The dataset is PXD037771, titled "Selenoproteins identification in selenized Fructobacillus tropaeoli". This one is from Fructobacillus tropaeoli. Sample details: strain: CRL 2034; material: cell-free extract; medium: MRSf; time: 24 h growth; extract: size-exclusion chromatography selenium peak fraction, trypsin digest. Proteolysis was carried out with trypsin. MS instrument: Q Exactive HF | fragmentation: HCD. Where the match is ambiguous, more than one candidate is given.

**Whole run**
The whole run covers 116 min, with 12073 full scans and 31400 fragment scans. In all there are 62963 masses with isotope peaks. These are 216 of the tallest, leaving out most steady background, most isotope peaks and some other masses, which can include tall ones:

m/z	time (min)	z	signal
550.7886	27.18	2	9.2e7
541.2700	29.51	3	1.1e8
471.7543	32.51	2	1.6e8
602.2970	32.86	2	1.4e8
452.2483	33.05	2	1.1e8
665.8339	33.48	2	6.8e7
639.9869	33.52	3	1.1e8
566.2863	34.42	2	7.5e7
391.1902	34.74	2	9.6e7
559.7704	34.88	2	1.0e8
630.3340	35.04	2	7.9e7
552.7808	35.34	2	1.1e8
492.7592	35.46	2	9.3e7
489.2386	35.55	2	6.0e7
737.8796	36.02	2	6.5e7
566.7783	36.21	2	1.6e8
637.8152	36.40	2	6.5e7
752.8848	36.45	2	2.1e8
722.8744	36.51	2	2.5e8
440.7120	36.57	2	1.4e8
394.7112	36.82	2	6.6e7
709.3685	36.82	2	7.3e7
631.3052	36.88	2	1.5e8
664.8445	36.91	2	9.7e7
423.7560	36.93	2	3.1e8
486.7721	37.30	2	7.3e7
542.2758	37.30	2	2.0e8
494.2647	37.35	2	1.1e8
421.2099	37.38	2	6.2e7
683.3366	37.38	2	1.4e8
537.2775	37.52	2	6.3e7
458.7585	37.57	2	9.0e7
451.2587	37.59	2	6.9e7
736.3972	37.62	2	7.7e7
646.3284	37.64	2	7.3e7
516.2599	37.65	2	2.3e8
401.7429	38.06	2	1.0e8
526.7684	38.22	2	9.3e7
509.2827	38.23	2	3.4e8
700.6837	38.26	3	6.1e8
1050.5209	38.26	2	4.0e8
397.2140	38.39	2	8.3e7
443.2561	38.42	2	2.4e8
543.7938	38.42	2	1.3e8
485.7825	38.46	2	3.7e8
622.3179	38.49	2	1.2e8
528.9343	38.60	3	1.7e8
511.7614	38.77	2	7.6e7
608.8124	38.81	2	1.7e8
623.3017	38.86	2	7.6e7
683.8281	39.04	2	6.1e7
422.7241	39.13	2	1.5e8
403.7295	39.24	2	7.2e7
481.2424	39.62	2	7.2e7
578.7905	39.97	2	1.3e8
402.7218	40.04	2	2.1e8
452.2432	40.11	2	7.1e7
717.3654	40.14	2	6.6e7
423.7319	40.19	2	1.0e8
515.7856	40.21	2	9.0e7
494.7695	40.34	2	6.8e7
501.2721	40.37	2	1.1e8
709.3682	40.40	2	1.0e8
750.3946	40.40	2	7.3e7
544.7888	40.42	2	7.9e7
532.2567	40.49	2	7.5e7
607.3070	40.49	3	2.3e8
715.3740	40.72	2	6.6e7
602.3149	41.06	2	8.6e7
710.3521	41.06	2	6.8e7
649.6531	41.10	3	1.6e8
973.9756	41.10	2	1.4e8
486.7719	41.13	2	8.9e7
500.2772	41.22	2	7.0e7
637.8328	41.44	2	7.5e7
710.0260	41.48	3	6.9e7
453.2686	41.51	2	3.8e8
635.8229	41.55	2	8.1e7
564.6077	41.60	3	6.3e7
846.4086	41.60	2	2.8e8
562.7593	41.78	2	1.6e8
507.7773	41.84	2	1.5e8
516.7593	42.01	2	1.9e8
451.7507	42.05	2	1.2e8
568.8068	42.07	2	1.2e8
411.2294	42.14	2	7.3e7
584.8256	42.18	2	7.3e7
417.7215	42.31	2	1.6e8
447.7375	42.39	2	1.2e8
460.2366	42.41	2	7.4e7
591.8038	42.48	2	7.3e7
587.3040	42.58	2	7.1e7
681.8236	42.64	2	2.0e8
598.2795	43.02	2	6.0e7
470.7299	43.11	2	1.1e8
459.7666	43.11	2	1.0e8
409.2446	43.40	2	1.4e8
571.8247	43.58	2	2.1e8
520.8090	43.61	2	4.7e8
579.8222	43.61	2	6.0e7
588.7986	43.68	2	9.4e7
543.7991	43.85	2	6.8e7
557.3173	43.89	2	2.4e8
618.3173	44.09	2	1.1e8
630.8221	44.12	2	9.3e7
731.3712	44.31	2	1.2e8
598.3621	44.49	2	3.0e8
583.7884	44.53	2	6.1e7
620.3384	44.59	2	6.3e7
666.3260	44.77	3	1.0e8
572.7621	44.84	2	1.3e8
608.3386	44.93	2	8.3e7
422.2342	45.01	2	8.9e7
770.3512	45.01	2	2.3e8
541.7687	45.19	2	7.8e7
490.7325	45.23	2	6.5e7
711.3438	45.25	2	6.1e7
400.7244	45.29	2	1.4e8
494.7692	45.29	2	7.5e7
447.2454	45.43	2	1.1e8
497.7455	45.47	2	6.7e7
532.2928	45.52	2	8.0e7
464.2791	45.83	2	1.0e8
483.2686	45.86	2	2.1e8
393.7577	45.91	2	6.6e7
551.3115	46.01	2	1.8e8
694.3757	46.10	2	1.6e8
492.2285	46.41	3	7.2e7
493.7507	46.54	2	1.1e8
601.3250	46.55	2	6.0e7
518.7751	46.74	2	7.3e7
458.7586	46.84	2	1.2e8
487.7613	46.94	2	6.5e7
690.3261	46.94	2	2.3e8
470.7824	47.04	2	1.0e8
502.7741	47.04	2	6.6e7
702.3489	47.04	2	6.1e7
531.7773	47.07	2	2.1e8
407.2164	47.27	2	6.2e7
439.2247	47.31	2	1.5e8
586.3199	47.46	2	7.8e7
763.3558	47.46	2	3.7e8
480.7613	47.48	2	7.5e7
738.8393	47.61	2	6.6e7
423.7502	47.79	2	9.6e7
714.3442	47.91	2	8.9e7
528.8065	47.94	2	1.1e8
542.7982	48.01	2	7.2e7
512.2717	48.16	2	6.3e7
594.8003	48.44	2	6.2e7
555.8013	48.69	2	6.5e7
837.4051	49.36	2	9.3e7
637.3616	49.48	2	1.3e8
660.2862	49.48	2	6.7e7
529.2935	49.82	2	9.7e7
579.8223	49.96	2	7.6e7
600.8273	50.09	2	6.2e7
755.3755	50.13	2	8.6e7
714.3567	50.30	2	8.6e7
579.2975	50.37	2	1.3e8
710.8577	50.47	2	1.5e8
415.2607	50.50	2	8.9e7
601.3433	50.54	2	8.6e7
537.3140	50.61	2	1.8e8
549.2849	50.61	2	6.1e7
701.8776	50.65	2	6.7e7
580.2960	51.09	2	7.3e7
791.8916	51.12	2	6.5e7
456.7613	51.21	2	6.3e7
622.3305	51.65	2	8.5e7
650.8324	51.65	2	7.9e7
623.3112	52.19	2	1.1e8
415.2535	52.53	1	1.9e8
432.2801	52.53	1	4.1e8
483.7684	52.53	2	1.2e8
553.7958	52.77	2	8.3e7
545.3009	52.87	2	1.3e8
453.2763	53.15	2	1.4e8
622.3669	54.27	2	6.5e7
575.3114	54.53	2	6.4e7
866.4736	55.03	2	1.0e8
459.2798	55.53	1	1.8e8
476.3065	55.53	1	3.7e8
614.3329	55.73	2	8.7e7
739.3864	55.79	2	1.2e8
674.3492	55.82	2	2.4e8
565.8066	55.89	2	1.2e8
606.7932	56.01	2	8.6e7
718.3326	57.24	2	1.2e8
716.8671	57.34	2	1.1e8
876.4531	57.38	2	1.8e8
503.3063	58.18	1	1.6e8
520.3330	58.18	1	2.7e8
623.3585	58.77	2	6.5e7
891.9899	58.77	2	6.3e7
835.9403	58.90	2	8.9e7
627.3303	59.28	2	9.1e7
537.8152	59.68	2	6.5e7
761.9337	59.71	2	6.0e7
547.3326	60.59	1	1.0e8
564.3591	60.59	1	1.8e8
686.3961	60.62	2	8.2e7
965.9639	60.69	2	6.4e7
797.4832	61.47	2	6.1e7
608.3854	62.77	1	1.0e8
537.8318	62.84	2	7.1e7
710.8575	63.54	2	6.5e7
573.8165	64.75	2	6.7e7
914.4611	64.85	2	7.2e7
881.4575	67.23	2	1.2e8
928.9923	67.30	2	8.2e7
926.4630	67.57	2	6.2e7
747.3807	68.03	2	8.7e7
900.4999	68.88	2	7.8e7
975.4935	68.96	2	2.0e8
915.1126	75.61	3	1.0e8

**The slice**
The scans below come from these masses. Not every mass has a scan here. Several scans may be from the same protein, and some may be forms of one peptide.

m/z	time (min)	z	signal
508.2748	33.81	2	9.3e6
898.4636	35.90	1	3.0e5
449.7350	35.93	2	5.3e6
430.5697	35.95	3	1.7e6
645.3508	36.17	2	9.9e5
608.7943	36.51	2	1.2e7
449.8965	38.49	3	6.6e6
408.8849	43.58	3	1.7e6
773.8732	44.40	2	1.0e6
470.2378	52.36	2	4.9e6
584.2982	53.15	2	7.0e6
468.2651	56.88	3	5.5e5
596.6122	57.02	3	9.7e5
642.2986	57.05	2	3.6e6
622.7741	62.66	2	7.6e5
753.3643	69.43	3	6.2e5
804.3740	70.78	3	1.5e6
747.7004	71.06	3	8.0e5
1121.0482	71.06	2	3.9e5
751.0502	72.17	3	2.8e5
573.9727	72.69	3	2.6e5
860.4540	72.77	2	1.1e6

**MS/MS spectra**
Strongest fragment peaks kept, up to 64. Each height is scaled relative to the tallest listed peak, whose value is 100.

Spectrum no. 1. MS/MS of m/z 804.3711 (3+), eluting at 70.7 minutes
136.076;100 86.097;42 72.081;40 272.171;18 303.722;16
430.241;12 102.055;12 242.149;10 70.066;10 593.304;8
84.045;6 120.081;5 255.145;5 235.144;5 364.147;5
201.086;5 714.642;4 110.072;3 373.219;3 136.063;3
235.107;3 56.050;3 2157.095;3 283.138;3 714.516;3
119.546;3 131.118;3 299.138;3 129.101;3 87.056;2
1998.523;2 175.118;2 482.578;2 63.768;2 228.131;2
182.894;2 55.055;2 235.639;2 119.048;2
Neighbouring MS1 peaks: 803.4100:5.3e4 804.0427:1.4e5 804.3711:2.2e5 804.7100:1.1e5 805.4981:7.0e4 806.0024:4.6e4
Matched peaks:
70.07,Imm-P
72.08,Imm-V
84.05,Imm-E-18
86.10,Imm-L/I
87.06,Imm-N
102.06,Imm-E
136.08,Imm-Y
175.12,y1
201.09,AE internal
235.11,YA internal
242.15,b2
255.15,y2-17
272.17,y2
364.15,EYA internal
373.22,y3
430.24,y4
593.30,y5
Likeliest peptide: IQAGDMLEYAEYVGNYYGTPR as its M+1 isotope, 80%; alternatively IQAGDMLEYAEYVGN(+0.98)YYGTPR, 10%
Deamidation and a 13C precursor both add about 1 Da.
Source protein: Guanylate kinase (gmk, A0ABN9YTQ3)

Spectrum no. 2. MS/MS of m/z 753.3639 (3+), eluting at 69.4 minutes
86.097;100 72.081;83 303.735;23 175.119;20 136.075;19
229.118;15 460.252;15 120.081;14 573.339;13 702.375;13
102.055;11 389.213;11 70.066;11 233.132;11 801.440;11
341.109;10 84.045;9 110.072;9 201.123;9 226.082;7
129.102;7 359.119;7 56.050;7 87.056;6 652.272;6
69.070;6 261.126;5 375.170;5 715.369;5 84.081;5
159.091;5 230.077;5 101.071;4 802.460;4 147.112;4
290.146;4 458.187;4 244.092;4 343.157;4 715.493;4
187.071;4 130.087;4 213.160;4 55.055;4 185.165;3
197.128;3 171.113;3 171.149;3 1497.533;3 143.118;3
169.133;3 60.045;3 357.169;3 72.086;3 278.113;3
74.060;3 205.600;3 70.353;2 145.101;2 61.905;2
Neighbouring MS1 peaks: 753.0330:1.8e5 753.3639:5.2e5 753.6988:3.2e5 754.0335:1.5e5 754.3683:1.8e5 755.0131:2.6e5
Matched peaks:
72.08,Imm-V
84.05,Imm-E-18
86.10,Imm-L/I
87.06,Imm-N
102.06,Imm-E
136.08,Imm-Y
143.12,AV-28 internal
171.11,AV internal
175.12,y1
185.17,IV-28 internal
197.13,b2-64
201.12,VE-28 internal
213.16,IV internal
226.08,EN-18 internal
229.12,VE internal
230.08,ND internal
233.13,a2
244.09,EN internal
261.13,b2
278.11,NY internal
290.15,y2
341.11,END-18 internal
359.12,END internal
375.17,b3
389.21,y3
458.19,VEND internal
460.25,y4
573.34,y5
652.27,b5
702.38,y6
801.44,y7
Likeliest peptide: M(+15.99)INYNYAVENDIVELAVDR as its M+1 isotope, 85%; alternatively M(+15.99)INYNYAVEN(+0.98)DIVELAVDR, 10%
Deamidation and a 13C precursor both add about 1 Da.
Source protein: Guanylate kinase (gmk, A0ABN9YTQ3)

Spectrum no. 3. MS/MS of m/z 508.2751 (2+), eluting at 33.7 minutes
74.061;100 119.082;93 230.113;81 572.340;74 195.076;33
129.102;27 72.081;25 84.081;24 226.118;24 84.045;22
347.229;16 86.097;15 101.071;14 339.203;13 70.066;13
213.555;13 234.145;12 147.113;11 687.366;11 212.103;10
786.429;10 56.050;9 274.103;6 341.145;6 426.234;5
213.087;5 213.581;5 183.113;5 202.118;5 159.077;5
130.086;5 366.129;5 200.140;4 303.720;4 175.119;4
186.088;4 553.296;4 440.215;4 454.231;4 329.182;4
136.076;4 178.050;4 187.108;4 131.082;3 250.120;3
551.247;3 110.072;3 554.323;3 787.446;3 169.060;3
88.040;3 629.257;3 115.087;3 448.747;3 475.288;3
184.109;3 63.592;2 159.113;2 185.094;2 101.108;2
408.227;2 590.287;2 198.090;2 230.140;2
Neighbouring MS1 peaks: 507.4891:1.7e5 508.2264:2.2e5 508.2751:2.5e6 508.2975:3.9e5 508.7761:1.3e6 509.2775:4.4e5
Matched peaks:
70.07,Imm-P
72.08,Imm-V
74.06,a1
84.05,Imm-Q-17
84.08,Imm-K-17
86.10,Imm-L/I
88.04,Imm-D
101.07,Imm-Q
101.11,Imm-K
129.10,y1-18
130.09,y1-17
147.11,y1
202.12,a2
212.10,b2-18
213.09,b2-17
226.12,PQ internal
230.11,b2
234.15,y2
329.18,b3
339.20,PQL internal
341.15,DPQ internal
347.23,y3
426.23,PQLS internal
440.22,QVDP internal
448.75,y8-18^2
454.23,DPQL internal
475.29,y4
572.34,y5
687.37,y6
786.43,y7
Likeliest peptide: TQVDPQLSK, 99%
Source protein: Uncharacterized membrane-anchored protein (R53137_KAKDMLNK_01403, A0ABN9YXT7)

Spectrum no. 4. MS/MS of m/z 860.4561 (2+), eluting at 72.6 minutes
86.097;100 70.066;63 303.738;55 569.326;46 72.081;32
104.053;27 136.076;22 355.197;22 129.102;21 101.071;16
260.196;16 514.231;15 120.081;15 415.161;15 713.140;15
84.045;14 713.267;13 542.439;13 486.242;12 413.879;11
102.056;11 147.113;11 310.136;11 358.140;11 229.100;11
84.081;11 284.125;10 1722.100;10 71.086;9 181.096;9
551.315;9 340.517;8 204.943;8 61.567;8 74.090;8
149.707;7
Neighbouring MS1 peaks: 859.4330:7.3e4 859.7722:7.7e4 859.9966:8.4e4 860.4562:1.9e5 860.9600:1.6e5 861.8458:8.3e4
Matched peaks:
70.07,Imm-P
72.08,Imm-V
84.05,Imm-E-18
84.08,Imm-K-17
86.10,Imm-L/I
102.06,Imm-E
104.05,Imm-M
120.08,Imm-F
129.10,y1-18
136.08,Imm-Y
147.11,y1
229.10,b2
260.20,y2
284.13,PEG internal
310.14,PPD internal
358.14,b3
415.16,b4
514.23,b5
551.32,y5-18
569.33,y5
Likeliest peptide: MPEGVYIFLTPPDIK, 99%
Source protein: Guanylate kinase (gmk, A0ABN9YTQ3)

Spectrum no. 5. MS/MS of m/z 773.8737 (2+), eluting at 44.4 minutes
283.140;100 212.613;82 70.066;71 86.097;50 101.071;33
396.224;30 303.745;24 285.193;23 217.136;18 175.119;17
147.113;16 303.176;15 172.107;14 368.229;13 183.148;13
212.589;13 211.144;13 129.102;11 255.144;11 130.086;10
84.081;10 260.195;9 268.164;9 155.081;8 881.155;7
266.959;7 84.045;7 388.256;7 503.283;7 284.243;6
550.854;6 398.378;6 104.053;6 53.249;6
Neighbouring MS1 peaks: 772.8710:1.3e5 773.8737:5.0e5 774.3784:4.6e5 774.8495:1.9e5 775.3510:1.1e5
Matched peaks:
70.07,Imm-P
84.05,Imm-Q-17
84.08,Imm-K-17
86.10,Imm-L/I
101.07,Imm-Q
129.10,y1-18
130.09,y1-17
147.11,y1
183.15,a2
211.14,b2
260.20,y2
268.16,b3
283.14,PGQ internal
368.23,a4
388.26,y3
396.22,b4
503.28,y4
Likeliest peptide: IPGQPADYSDDQLK, 99%
Source protein: Threonine dehydrogenase or Mannitol dehydrogenase (Mdh) (R53137_KAKDMLNK_00082, A0ABM9MM44)

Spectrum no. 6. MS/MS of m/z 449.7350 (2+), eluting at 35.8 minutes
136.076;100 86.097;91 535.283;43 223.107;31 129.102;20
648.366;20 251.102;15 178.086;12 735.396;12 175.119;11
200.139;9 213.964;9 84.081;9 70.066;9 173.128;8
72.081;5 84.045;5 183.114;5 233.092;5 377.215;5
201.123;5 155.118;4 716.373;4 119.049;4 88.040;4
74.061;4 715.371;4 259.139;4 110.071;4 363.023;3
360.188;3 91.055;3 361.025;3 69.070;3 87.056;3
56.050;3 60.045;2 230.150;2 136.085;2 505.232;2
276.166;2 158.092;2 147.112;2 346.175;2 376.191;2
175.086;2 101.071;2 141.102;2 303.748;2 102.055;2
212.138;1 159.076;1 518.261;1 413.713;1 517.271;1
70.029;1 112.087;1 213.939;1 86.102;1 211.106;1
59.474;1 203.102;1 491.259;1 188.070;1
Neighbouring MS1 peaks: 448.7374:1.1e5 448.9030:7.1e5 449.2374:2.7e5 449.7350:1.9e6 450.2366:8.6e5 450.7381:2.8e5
Matched peaks:
60.05,Imm-S
74.06,Imm-T
86.10,Imm-L/I
112.09,Imm-R-17
136.08,Imm-Y
158.09,y1-17
159.08,SA internal
173.13,SI-28 internal
175.12,y1
183.11,SI-18 internal
201.12,SI internal
203.10,TT internal
223.11,a2
233.09,b2-18
251.10,b2
259.14,y2-17
276.17,y2
346.18,b3-18
360.19,y3-17
377.22,y3
517.27,y5-18
518.26,y5-17
535.28,y5
648.37,y6
735.40,y7
Likeliest peptide: YSISATTR, 99%
Source protein: Guanylate kinase (gmk, A0ABN9YTQ3)

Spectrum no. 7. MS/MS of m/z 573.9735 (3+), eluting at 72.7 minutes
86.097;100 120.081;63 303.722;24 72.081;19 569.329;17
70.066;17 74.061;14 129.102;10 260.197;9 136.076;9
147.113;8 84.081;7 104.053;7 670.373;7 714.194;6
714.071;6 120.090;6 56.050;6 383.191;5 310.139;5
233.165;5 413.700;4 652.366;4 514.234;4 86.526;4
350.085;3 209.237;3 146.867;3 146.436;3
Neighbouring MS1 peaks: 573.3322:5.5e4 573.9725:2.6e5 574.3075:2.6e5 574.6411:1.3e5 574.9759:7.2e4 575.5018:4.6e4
Same neutral mass as scan 4, at another charge and at about the same time. The peaks in common include scan 4's b5, y1, y2 and y5.
Matched peaks:
70.07,Imm-P
72.08,Imm-V
74.06,y1^2
84.08,Imm-K-17
86.10,Imm-L/I
104.05,Imm-M
120.08,Imm-F
129.10,y1-18
136.08,Imm-Y
147.11,y1
260.20,y2
310.14,PPD internal
383.19,PEGV internal
514.23,b5
569.33,y5
652.37,y6-18
670.37,y6
Likeliest peptide: MPEGVYIFLTPPDIK, 90%
Source protein: Guanylate kinase (gmk, A0ABN9YTQ3)

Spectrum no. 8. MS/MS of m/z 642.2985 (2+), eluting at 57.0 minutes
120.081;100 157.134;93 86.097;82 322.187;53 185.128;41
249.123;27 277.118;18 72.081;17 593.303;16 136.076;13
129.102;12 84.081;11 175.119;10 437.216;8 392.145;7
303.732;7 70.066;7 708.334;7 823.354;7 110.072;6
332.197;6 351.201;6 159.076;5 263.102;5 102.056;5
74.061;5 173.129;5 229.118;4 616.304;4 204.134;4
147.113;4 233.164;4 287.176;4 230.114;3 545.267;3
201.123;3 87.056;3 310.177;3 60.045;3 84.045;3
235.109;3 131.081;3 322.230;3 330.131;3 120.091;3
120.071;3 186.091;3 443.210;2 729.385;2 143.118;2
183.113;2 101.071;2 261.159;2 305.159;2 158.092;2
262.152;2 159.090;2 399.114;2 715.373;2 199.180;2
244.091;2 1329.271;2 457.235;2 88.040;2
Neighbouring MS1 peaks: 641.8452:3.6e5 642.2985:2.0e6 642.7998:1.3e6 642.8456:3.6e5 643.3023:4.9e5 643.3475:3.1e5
Matched peaks:
72.08,Imm-V
84.05,Imm-E-18
86.10,Imm-L/I
88.04,Imm-D
102.06,Imm-E
120.08,Imm-F
157.13,a2
158.09,y1-17
175.12,y1
185.13,b2
233.16,IF-28 internal
235.11,DF-28 internal
249.12,FE-28 internal
261.16,IF internal
263.10,DF internal
277.12,FE internal
305.16,y2-17
322.19,y2
332.20,b3
392.15,FED internal
437.22,y3
593.30,y5
708.33,y6
823.35,y7
Likeliest peptide: AIFEDDGVDFR, 99%
Source protein: Guanylate kinase (gmk, A0ABN9YTQ3)

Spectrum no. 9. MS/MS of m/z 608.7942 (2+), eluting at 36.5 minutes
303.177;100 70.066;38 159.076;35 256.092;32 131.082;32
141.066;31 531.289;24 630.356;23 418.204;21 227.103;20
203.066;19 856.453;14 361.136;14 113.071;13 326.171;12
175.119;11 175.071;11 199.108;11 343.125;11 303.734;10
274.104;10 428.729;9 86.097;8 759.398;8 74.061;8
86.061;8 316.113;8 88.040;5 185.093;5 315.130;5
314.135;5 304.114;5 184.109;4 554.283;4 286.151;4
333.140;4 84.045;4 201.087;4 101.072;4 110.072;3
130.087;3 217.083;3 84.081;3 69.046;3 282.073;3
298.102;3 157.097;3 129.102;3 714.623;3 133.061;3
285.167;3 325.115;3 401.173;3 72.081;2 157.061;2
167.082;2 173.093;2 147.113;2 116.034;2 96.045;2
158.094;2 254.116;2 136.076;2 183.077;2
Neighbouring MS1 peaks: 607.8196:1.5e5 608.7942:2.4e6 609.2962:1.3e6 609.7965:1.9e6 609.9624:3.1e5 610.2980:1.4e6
Matched peaks:
70.07,Imm-P
72.08,Imm-V
74.06,Imm-T
84.05,Imm-E-18
86.10,Imm-L/I
88.04,Imm-D
101.07,Imm-Q
131.08,a2
141.07,b2-18
157.10,SP-28 internal
158.09,y1-17
159.08,b2
167.08,SP-18 internal
175.07,DS-28 internal
175.12,y1
185.09,SP internal
199.11,PE-28 internal
203.07,DS internal
217.08,TD internal
227.10,PE internal
256.09,b3-18
274.10,b3
285.17,y2-18
286.15,y2-17
303.18,y2
304.11,TDS internal
314.14,SPE internal
326.17,PEV internal
333.14,a4
343.13,b4-18
361.14,b4
401.17,y3-17
418.20,y3
428.73,y7^2
531.29,y4
554.28,PEVID internal
630.36,y5
759.40,y6
856.45,y7
Likeliest peptide: GTDSPEVIDQR, 99%
Source protein: Guanylate kinase (gmk, A0ABN9YTQ3)

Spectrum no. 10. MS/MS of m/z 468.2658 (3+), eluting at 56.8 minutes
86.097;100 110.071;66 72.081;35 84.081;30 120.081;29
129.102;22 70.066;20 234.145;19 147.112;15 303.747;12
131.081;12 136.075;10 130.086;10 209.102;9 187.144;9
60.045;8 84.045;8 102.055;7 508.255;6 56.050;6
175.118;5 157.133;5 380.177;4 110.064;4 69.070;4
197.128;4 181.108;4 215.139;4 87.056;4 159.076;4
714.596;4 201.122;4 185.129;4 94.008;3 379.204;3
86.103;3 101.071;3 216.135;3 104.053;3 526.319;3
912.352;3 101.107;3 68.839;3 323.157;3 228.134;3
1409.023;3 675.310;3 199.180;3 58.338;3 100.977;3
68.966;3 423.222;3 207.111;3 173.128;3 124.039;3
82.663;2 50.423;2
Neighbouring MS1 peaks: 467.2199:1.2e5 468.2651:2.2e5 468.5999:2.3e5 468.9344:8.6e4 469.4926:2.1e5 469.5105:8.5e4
Matched peaks:
60.05,Imm-S
84.05,Imm-E-18
84.08,Imm-K-17
86.10,Imm-L/I
101.11,Imm-K
102.06,Imm-E
110.07,Imm-H
129.10,y1-18
130.09,y1-17
147.11,y1
157.13,LA-28 internal
181.11,a2
185.13,LA internal
201.12,y4-17^2
209.10,b2
216.14,y2-18
228.13,GGI internal
234.15,y2
323.16,b6^2
379.20,b4
380.18,b8^2
508.26,b5
Likeliest peptide: HAGLEHGGILAISK, 99%
Source protein: Uncharacterized membrane-anchored protein (R53137_KAKDMLNK_01403, A0ABN9YXT7)

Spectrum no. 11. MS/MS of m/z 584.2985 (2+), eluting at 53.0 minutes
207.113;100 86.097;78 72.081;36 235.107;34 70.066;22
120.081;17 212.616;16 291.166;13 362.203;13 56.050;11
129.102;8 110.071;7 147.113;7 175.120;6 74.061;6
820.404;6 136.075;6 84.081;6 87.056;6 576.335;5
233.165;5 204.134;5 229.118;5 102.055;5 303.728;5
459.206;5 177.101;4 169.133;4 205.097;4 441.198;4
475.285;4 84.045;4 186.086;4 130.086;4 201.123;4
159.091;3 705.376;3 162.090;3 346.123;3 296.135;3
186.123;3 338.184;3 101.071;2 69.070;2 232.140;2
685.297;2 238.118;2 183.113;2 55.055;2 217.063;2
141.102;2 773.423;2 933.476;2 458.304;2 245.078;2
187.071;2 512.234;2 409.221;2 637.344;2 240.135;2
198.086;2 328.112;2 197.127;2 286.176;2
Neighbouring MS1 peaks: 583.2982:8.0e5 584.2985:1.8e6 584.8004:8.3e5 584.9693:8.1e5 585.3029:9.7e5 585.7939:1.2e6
Matched peaks:
74.06,Imm-T
84.05,Imm-E-18
84.08,Imm-K-17
86.10,Imm-L/I
102.06,Imm-E
120.08,Imm-F
129.10,y1-18
130.09,y1-17
147.11,y1
186.12,y2-18
201.12,ID-28 internal
204.13,y2
207.11,a2
229.12,ID internal
235.11,b2
245.08,DE internal
286.18,TLA internal
291.17,y3
328.11,DET-18 internal
346.12,DET internal
362.20,y4
459.21,IDET internal
475.29,y5
576.34,y6
705.38,y7
820.40,y8
Likeliest peptide: SFIDETLASGK, 99%
Source protein: Guanylate kinase (gmk, A0ABN9YTQ3)

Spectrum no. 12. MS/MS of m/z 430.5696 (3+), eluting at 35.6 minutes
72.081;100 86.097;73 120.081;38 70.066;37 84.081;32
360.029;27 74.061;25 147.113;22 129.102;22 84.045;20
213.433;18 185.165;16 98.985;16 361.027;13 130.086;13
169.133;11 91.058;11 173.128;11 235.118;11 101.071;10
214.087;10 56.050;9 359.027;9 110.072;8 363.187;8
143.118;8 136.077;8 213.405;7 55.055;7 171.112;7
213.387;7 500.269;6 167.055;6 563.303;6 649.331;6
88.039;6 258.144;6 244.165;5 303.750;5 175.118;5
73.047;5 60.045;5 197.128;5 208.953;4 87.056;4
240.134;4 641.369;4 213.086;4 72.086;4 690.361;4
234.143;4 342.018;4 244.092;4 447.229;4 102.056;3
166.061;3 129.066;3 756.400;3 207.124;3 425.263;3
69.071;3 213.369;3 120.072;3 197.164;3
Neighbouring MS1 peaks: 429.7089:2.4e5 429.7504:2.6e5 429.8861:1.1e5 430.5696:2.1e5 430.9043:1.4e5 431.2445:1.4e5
Matched peaks:
60.05,Imm-S
72.08,Imm-V
74.06,y1^2
84.05,Imm-E-18
84.08,Imm-K-17
86.10,Imm-L/I
101.07,Imm-Q
102.06,Imm-E
129.10,y1-18
130.09,y1-17
147.11,y1
240.13,b2-18
258.14,b2
363.19,y3
500.27,b4
563.30,y5
Likeliest peptide: KEEIVQTVSEK, 98%
Source protein: Uncharacterized membrane-anchored protein (R53137_KAKDMLNK_01403, A0ABN9YXT7)

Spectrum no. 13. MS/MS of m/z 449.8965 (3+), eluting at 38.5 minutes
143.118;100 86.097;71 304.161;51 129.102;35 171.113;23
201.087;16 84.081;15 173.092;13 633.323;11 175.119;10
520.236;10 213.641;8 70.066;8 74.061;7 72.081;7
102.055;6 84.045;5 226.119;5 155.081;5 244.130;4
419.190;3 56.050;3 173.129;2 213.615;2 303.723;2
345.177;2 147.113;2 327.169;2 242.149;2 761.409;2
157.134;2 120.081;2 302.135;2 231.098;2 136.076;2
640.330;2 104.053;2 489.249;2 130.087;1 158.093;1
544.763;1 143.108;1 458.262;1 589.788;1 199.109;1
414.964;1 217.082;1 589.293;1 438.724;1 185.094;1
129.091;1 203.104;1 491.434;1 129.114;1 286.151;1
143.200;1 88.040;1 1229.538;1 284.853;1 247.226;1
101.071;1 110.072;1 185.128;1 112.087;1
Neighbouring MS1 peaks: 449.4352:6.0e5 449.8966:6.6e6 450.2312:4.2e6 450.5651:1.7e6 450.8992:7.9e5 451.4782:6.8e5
Matched peaks:
74.06,Imm-T
84.05,Imm-E-18
84.08,Imm-K-17
86.10,Imm-L/I
88.04,Imm-D
102.06,Imm-E
112.09,Imm-R-17
129.11,Imm-R
143.12,a2
157.13,LA-28 internal
158.09,y1-17
171.11,b2
173.09,AE-28 internal
175.12,y1
185.13,LA internal
201.09,AE internal
203.10,ET-28 internal
217.08,TD internal
231.10,ET internal
242.15,b3
244.13,DK internal
286.15,y2-18
302.14,AET internal
304.16,y2
327.17,TDK-18 internal
345.18,TDK internal
419.19,y3
438.72,y7^2
458.26,TDKL internal
489.25,y8^2
520.24,y4
544.76,y9-18^2
589.29,y10^2
633.32,y5
761.41,y6
Likeliest peptide: GLAETDKLTDER, 99%
Source protein: Uncharacterized membrane-anchored protein (R53137_KAKDMLNK_01403, A0ABN9YXT7)

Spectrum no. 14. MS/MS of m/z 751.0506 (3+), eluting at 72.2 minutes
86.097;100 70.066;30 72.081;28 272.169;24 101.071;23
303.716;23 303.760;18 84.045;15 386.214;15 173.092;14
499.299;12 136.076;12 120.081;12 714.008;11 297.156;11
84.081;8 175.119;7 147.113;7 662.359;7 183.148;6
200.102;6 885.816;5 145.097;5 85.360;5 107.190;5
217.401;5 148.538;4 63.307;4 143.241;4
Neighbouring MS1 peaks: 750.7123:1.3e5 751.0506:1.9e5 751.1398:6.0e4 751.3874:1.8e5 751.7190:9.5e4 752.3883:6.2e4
Matched peaks:
70.07,Imm-P
84.05,Imm-Q-17
86.10,Imm-L/I
101.07,Imm-Q
136.08,Imm-Y
145.10,a2
173.09,b2
175.12,y1
200.10,AQ internal
272.17,y2
297.16,PAQ internal
386.21,y3
499.30,y4
662.36,y5
Likeliest peptide: TAAQMYGSPAQLLQQYLNPR as its M+1 isotope, 90%
Source protein: Uncharacterized membrane-anchored protein (R53137_KAKDMLNK_01403, A0ABN9YXT7)

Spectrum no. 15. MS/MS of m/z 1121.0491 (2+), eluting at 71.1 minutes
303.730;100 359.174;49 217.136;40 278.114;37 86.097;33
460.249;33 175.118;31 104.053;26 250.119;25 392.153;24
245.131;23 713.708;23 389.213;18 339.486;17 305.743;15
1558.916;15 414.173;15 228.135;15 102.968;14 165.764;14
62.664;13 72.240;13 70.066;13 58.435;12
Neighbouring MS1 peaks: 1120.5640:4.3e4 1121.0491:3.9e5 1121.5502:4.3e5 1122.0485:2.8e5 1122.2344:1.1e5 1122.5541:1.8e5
Matched peaks:
86.10,Imm-L/I
104.05,Imm-M
175.12,y1
217.14,a2
228.14,IN internal
245.13,b2
250.12,NY-28 internal
278.11,NY internal
359.17,b3
389.21,y3
392.15,NYN internal
460.25,y4
Likeliest peptide: MINYNYAVENDIVELAVDR, 90%
Source protein: Guanylate kinase (gmk, A0ABN9YTQ3)

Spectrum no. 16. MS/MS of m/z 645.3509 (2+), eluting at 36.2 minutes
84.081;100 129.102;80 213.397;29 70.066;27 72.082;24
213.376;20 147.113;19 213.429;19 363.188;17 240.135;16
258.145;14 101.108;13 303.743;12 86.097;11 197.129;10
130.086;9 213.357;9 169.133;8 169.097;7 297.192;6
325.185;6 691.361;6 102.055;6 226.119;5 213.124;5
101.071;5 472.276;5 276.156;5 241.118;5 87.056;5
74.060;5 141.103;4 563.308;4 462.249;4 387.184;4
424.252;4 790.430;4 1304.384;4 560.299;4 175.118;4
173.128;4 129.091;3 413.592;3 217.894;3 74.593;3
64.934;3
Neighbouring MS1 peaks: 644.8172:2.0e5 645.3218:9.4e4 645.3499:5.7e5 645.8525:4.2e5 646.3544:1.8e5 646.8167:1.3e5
The same neutral mass as scan 12, in a different charge state. The peaks in common include scan 12's b2, y1, y3 and y5.
Matched peaks:
72.08,Imm-V
74.06,Imm-T
84.08,Imm-K-17
86.10,Imm-L/I
101.07,Imm-Q
101.11,a1
102.06,Imm-E
129.10,y1-18
130.09,y1-17
147.11,y1
240.14,b2-18
241.12,b2-17
258.15,b2
276.16,y2
363.19,y3
387.18,b3
563.31,y5
691.36,y6
790.43,y7
Likeliest peptide: KEEIVQTVSEK, 99%
Source protein: Uncharacterized membrane-anchored protein (R53137_KAKDMLNK_01403, A0ABN9YXT7)

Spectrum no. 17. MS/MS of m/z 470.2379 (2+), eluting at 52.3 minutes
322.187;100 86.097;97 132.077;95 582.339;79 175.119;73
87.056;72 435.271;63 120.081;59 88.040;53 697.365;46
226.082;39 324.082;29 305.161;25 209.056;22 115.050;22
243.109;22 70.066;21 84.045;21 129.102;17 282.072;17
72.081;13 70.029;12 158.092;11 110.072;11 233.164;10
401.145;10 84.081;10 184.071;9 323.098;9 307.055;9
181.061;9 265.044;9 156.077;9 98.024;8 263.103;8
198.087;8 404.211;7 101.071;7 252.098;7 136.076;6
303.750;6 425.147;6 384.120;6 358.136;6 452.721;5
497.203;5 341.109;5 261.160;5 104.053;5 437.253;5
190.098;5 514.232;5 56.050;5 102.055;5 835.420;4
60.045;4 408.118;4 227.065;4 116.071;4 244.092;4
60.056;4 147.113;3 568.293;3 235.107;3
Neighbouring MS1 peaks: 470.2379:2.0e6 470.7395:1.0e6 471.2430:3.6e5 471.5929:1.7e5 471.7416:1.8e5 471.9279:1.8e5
Matched peaks:
84.05,Imm-Q-17
86.10,Imm-L/I
87.06,a1
88.04,Imm-D
101.07,Imm-Q
120.08,Imm-F
158.09,y1-17
175.12,y1
226.08,b2-17
233.16,FI-28 internal
235.11,DF-28 internal
243.11,b2
244.09,QD internal
261.16,FI internal
263.10,DF internal
305.16,y2-17
322.19,y2
341.11,b3-17
358.14,b3
404.21,y6-18^2
435.27,y3
582.34,y4
697.37,y5
Likeliest peptide: NQDFIFR, 99%
Source protein: Uncharacterized membrane-anchored protein (R53137_KAKDMLNK_01403, A0ABN9YXT7)

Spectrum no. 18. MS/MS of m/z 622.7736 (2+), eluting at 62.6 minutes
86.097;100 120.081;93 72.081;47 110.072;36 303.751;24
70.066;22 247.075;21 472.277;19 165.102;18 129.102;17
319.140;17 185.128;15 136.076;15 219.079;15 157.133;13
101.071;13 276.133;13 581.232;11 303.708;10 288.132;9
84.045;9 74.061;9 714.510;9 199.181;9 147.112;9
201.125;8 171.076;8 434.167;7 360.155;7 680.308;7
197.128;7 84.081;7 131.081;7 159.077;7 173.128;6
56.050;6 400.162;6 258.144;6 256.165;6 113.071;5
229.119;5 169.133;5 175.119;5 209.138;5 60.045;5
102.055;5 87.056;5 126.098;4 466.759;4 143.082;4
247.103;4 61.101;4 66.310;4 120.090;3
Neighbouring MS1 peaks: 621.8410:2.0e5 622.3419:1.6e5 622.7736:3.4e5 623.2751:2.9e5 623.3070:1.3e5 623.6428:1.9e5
Matched peaks: -
Likeliest peptide: none found

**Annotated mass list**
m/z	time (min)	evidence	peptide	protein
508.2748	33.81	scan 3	TQVDPQLSK	Uncharacterized membrane-anchored protein (A0ABN9YXT7)
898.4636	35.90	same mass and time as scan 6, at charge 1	YSISATTR	gmk
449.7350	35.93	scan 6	YSISATTR	gmk
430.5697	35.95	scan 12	KEEIVQTVSEK	Uncharacterized membrane-anchored protein (A0ABN9YXT7)
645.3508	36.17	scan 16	KEEIVQTVSEK	Uncharacterized membrane-anchored protein (A0ABN9YXT7)
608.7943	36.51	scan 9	GTDSPEVIDQR	gmk
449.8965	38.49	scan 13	GLAETDKLTDER	Uncharacterized membrane-anchored protein (A0ABN9YXT7)
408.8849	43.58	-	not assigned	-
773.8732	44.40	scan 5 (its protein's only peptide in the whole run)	IPGQPADYSDDQLK	Threonine dehydrogenase or Mannitol dehydrogenase (Mdh) (A0ABM9MM44) (rests on one peptide)
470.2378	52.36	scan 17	NQDFIFR	Uncharacterized membrane-anchored protein (A0ABN9YXT7)
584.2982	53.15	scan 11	SFIDETLASGK	gmk
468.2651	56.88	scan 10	HAGLEHGGILAISK	Uncharacterized membrane-anchored protein (A0ABN9YXT7)
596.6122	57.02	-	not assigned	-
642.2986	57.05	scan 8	AIFEDDGVDFR	gmk
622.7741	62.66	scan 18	not assigned	-
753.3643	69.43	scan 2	M(+15.99)INYNYAVENDIVELAVDR as its M+1 isotope	gmk
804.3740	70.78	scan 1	IQAGDMLEYAEYVGNYYGTPR as its M+1 isotope (uncertain)	gmk
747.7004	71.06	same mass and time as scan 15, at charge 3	MINYNYAVENDIVELAVDR	gmk
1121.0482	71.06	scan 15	MINYNYAVENDIVELAVDR	gmk
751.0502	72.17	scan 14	TAAQMYGSPAQLLQQYLNPR as its M+1 isotope	Uncharacterized membrane-anchored protein (A0ABN9YXT7)
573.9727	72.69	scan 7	MPEGVYIFLTPPDIK	gmk
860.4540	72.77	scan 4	MPEGVYIFLTPPDIK	gmk

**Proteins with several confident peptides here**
- Scans 1, 2, 4, 6, 7, 8, 9, 11 and 15: 7 peptides of Guanylate kinase (gmk, A0ABN9YTQ3). These scans cover residues 24-42, 66-97, 115-129, 139-149 and 160-178 of its 199 residues.
- Scans 3, 10, 12, 13, 14, 16 and 17: 6 peptides of Uncharacterized membrane-anchored protein (R53137_KAKDMLNK_01403, A0ABN9YXT7). These scans cover residues 2-10, 12-18, 22-44, 54-73 and 208-221 of its 235 residues.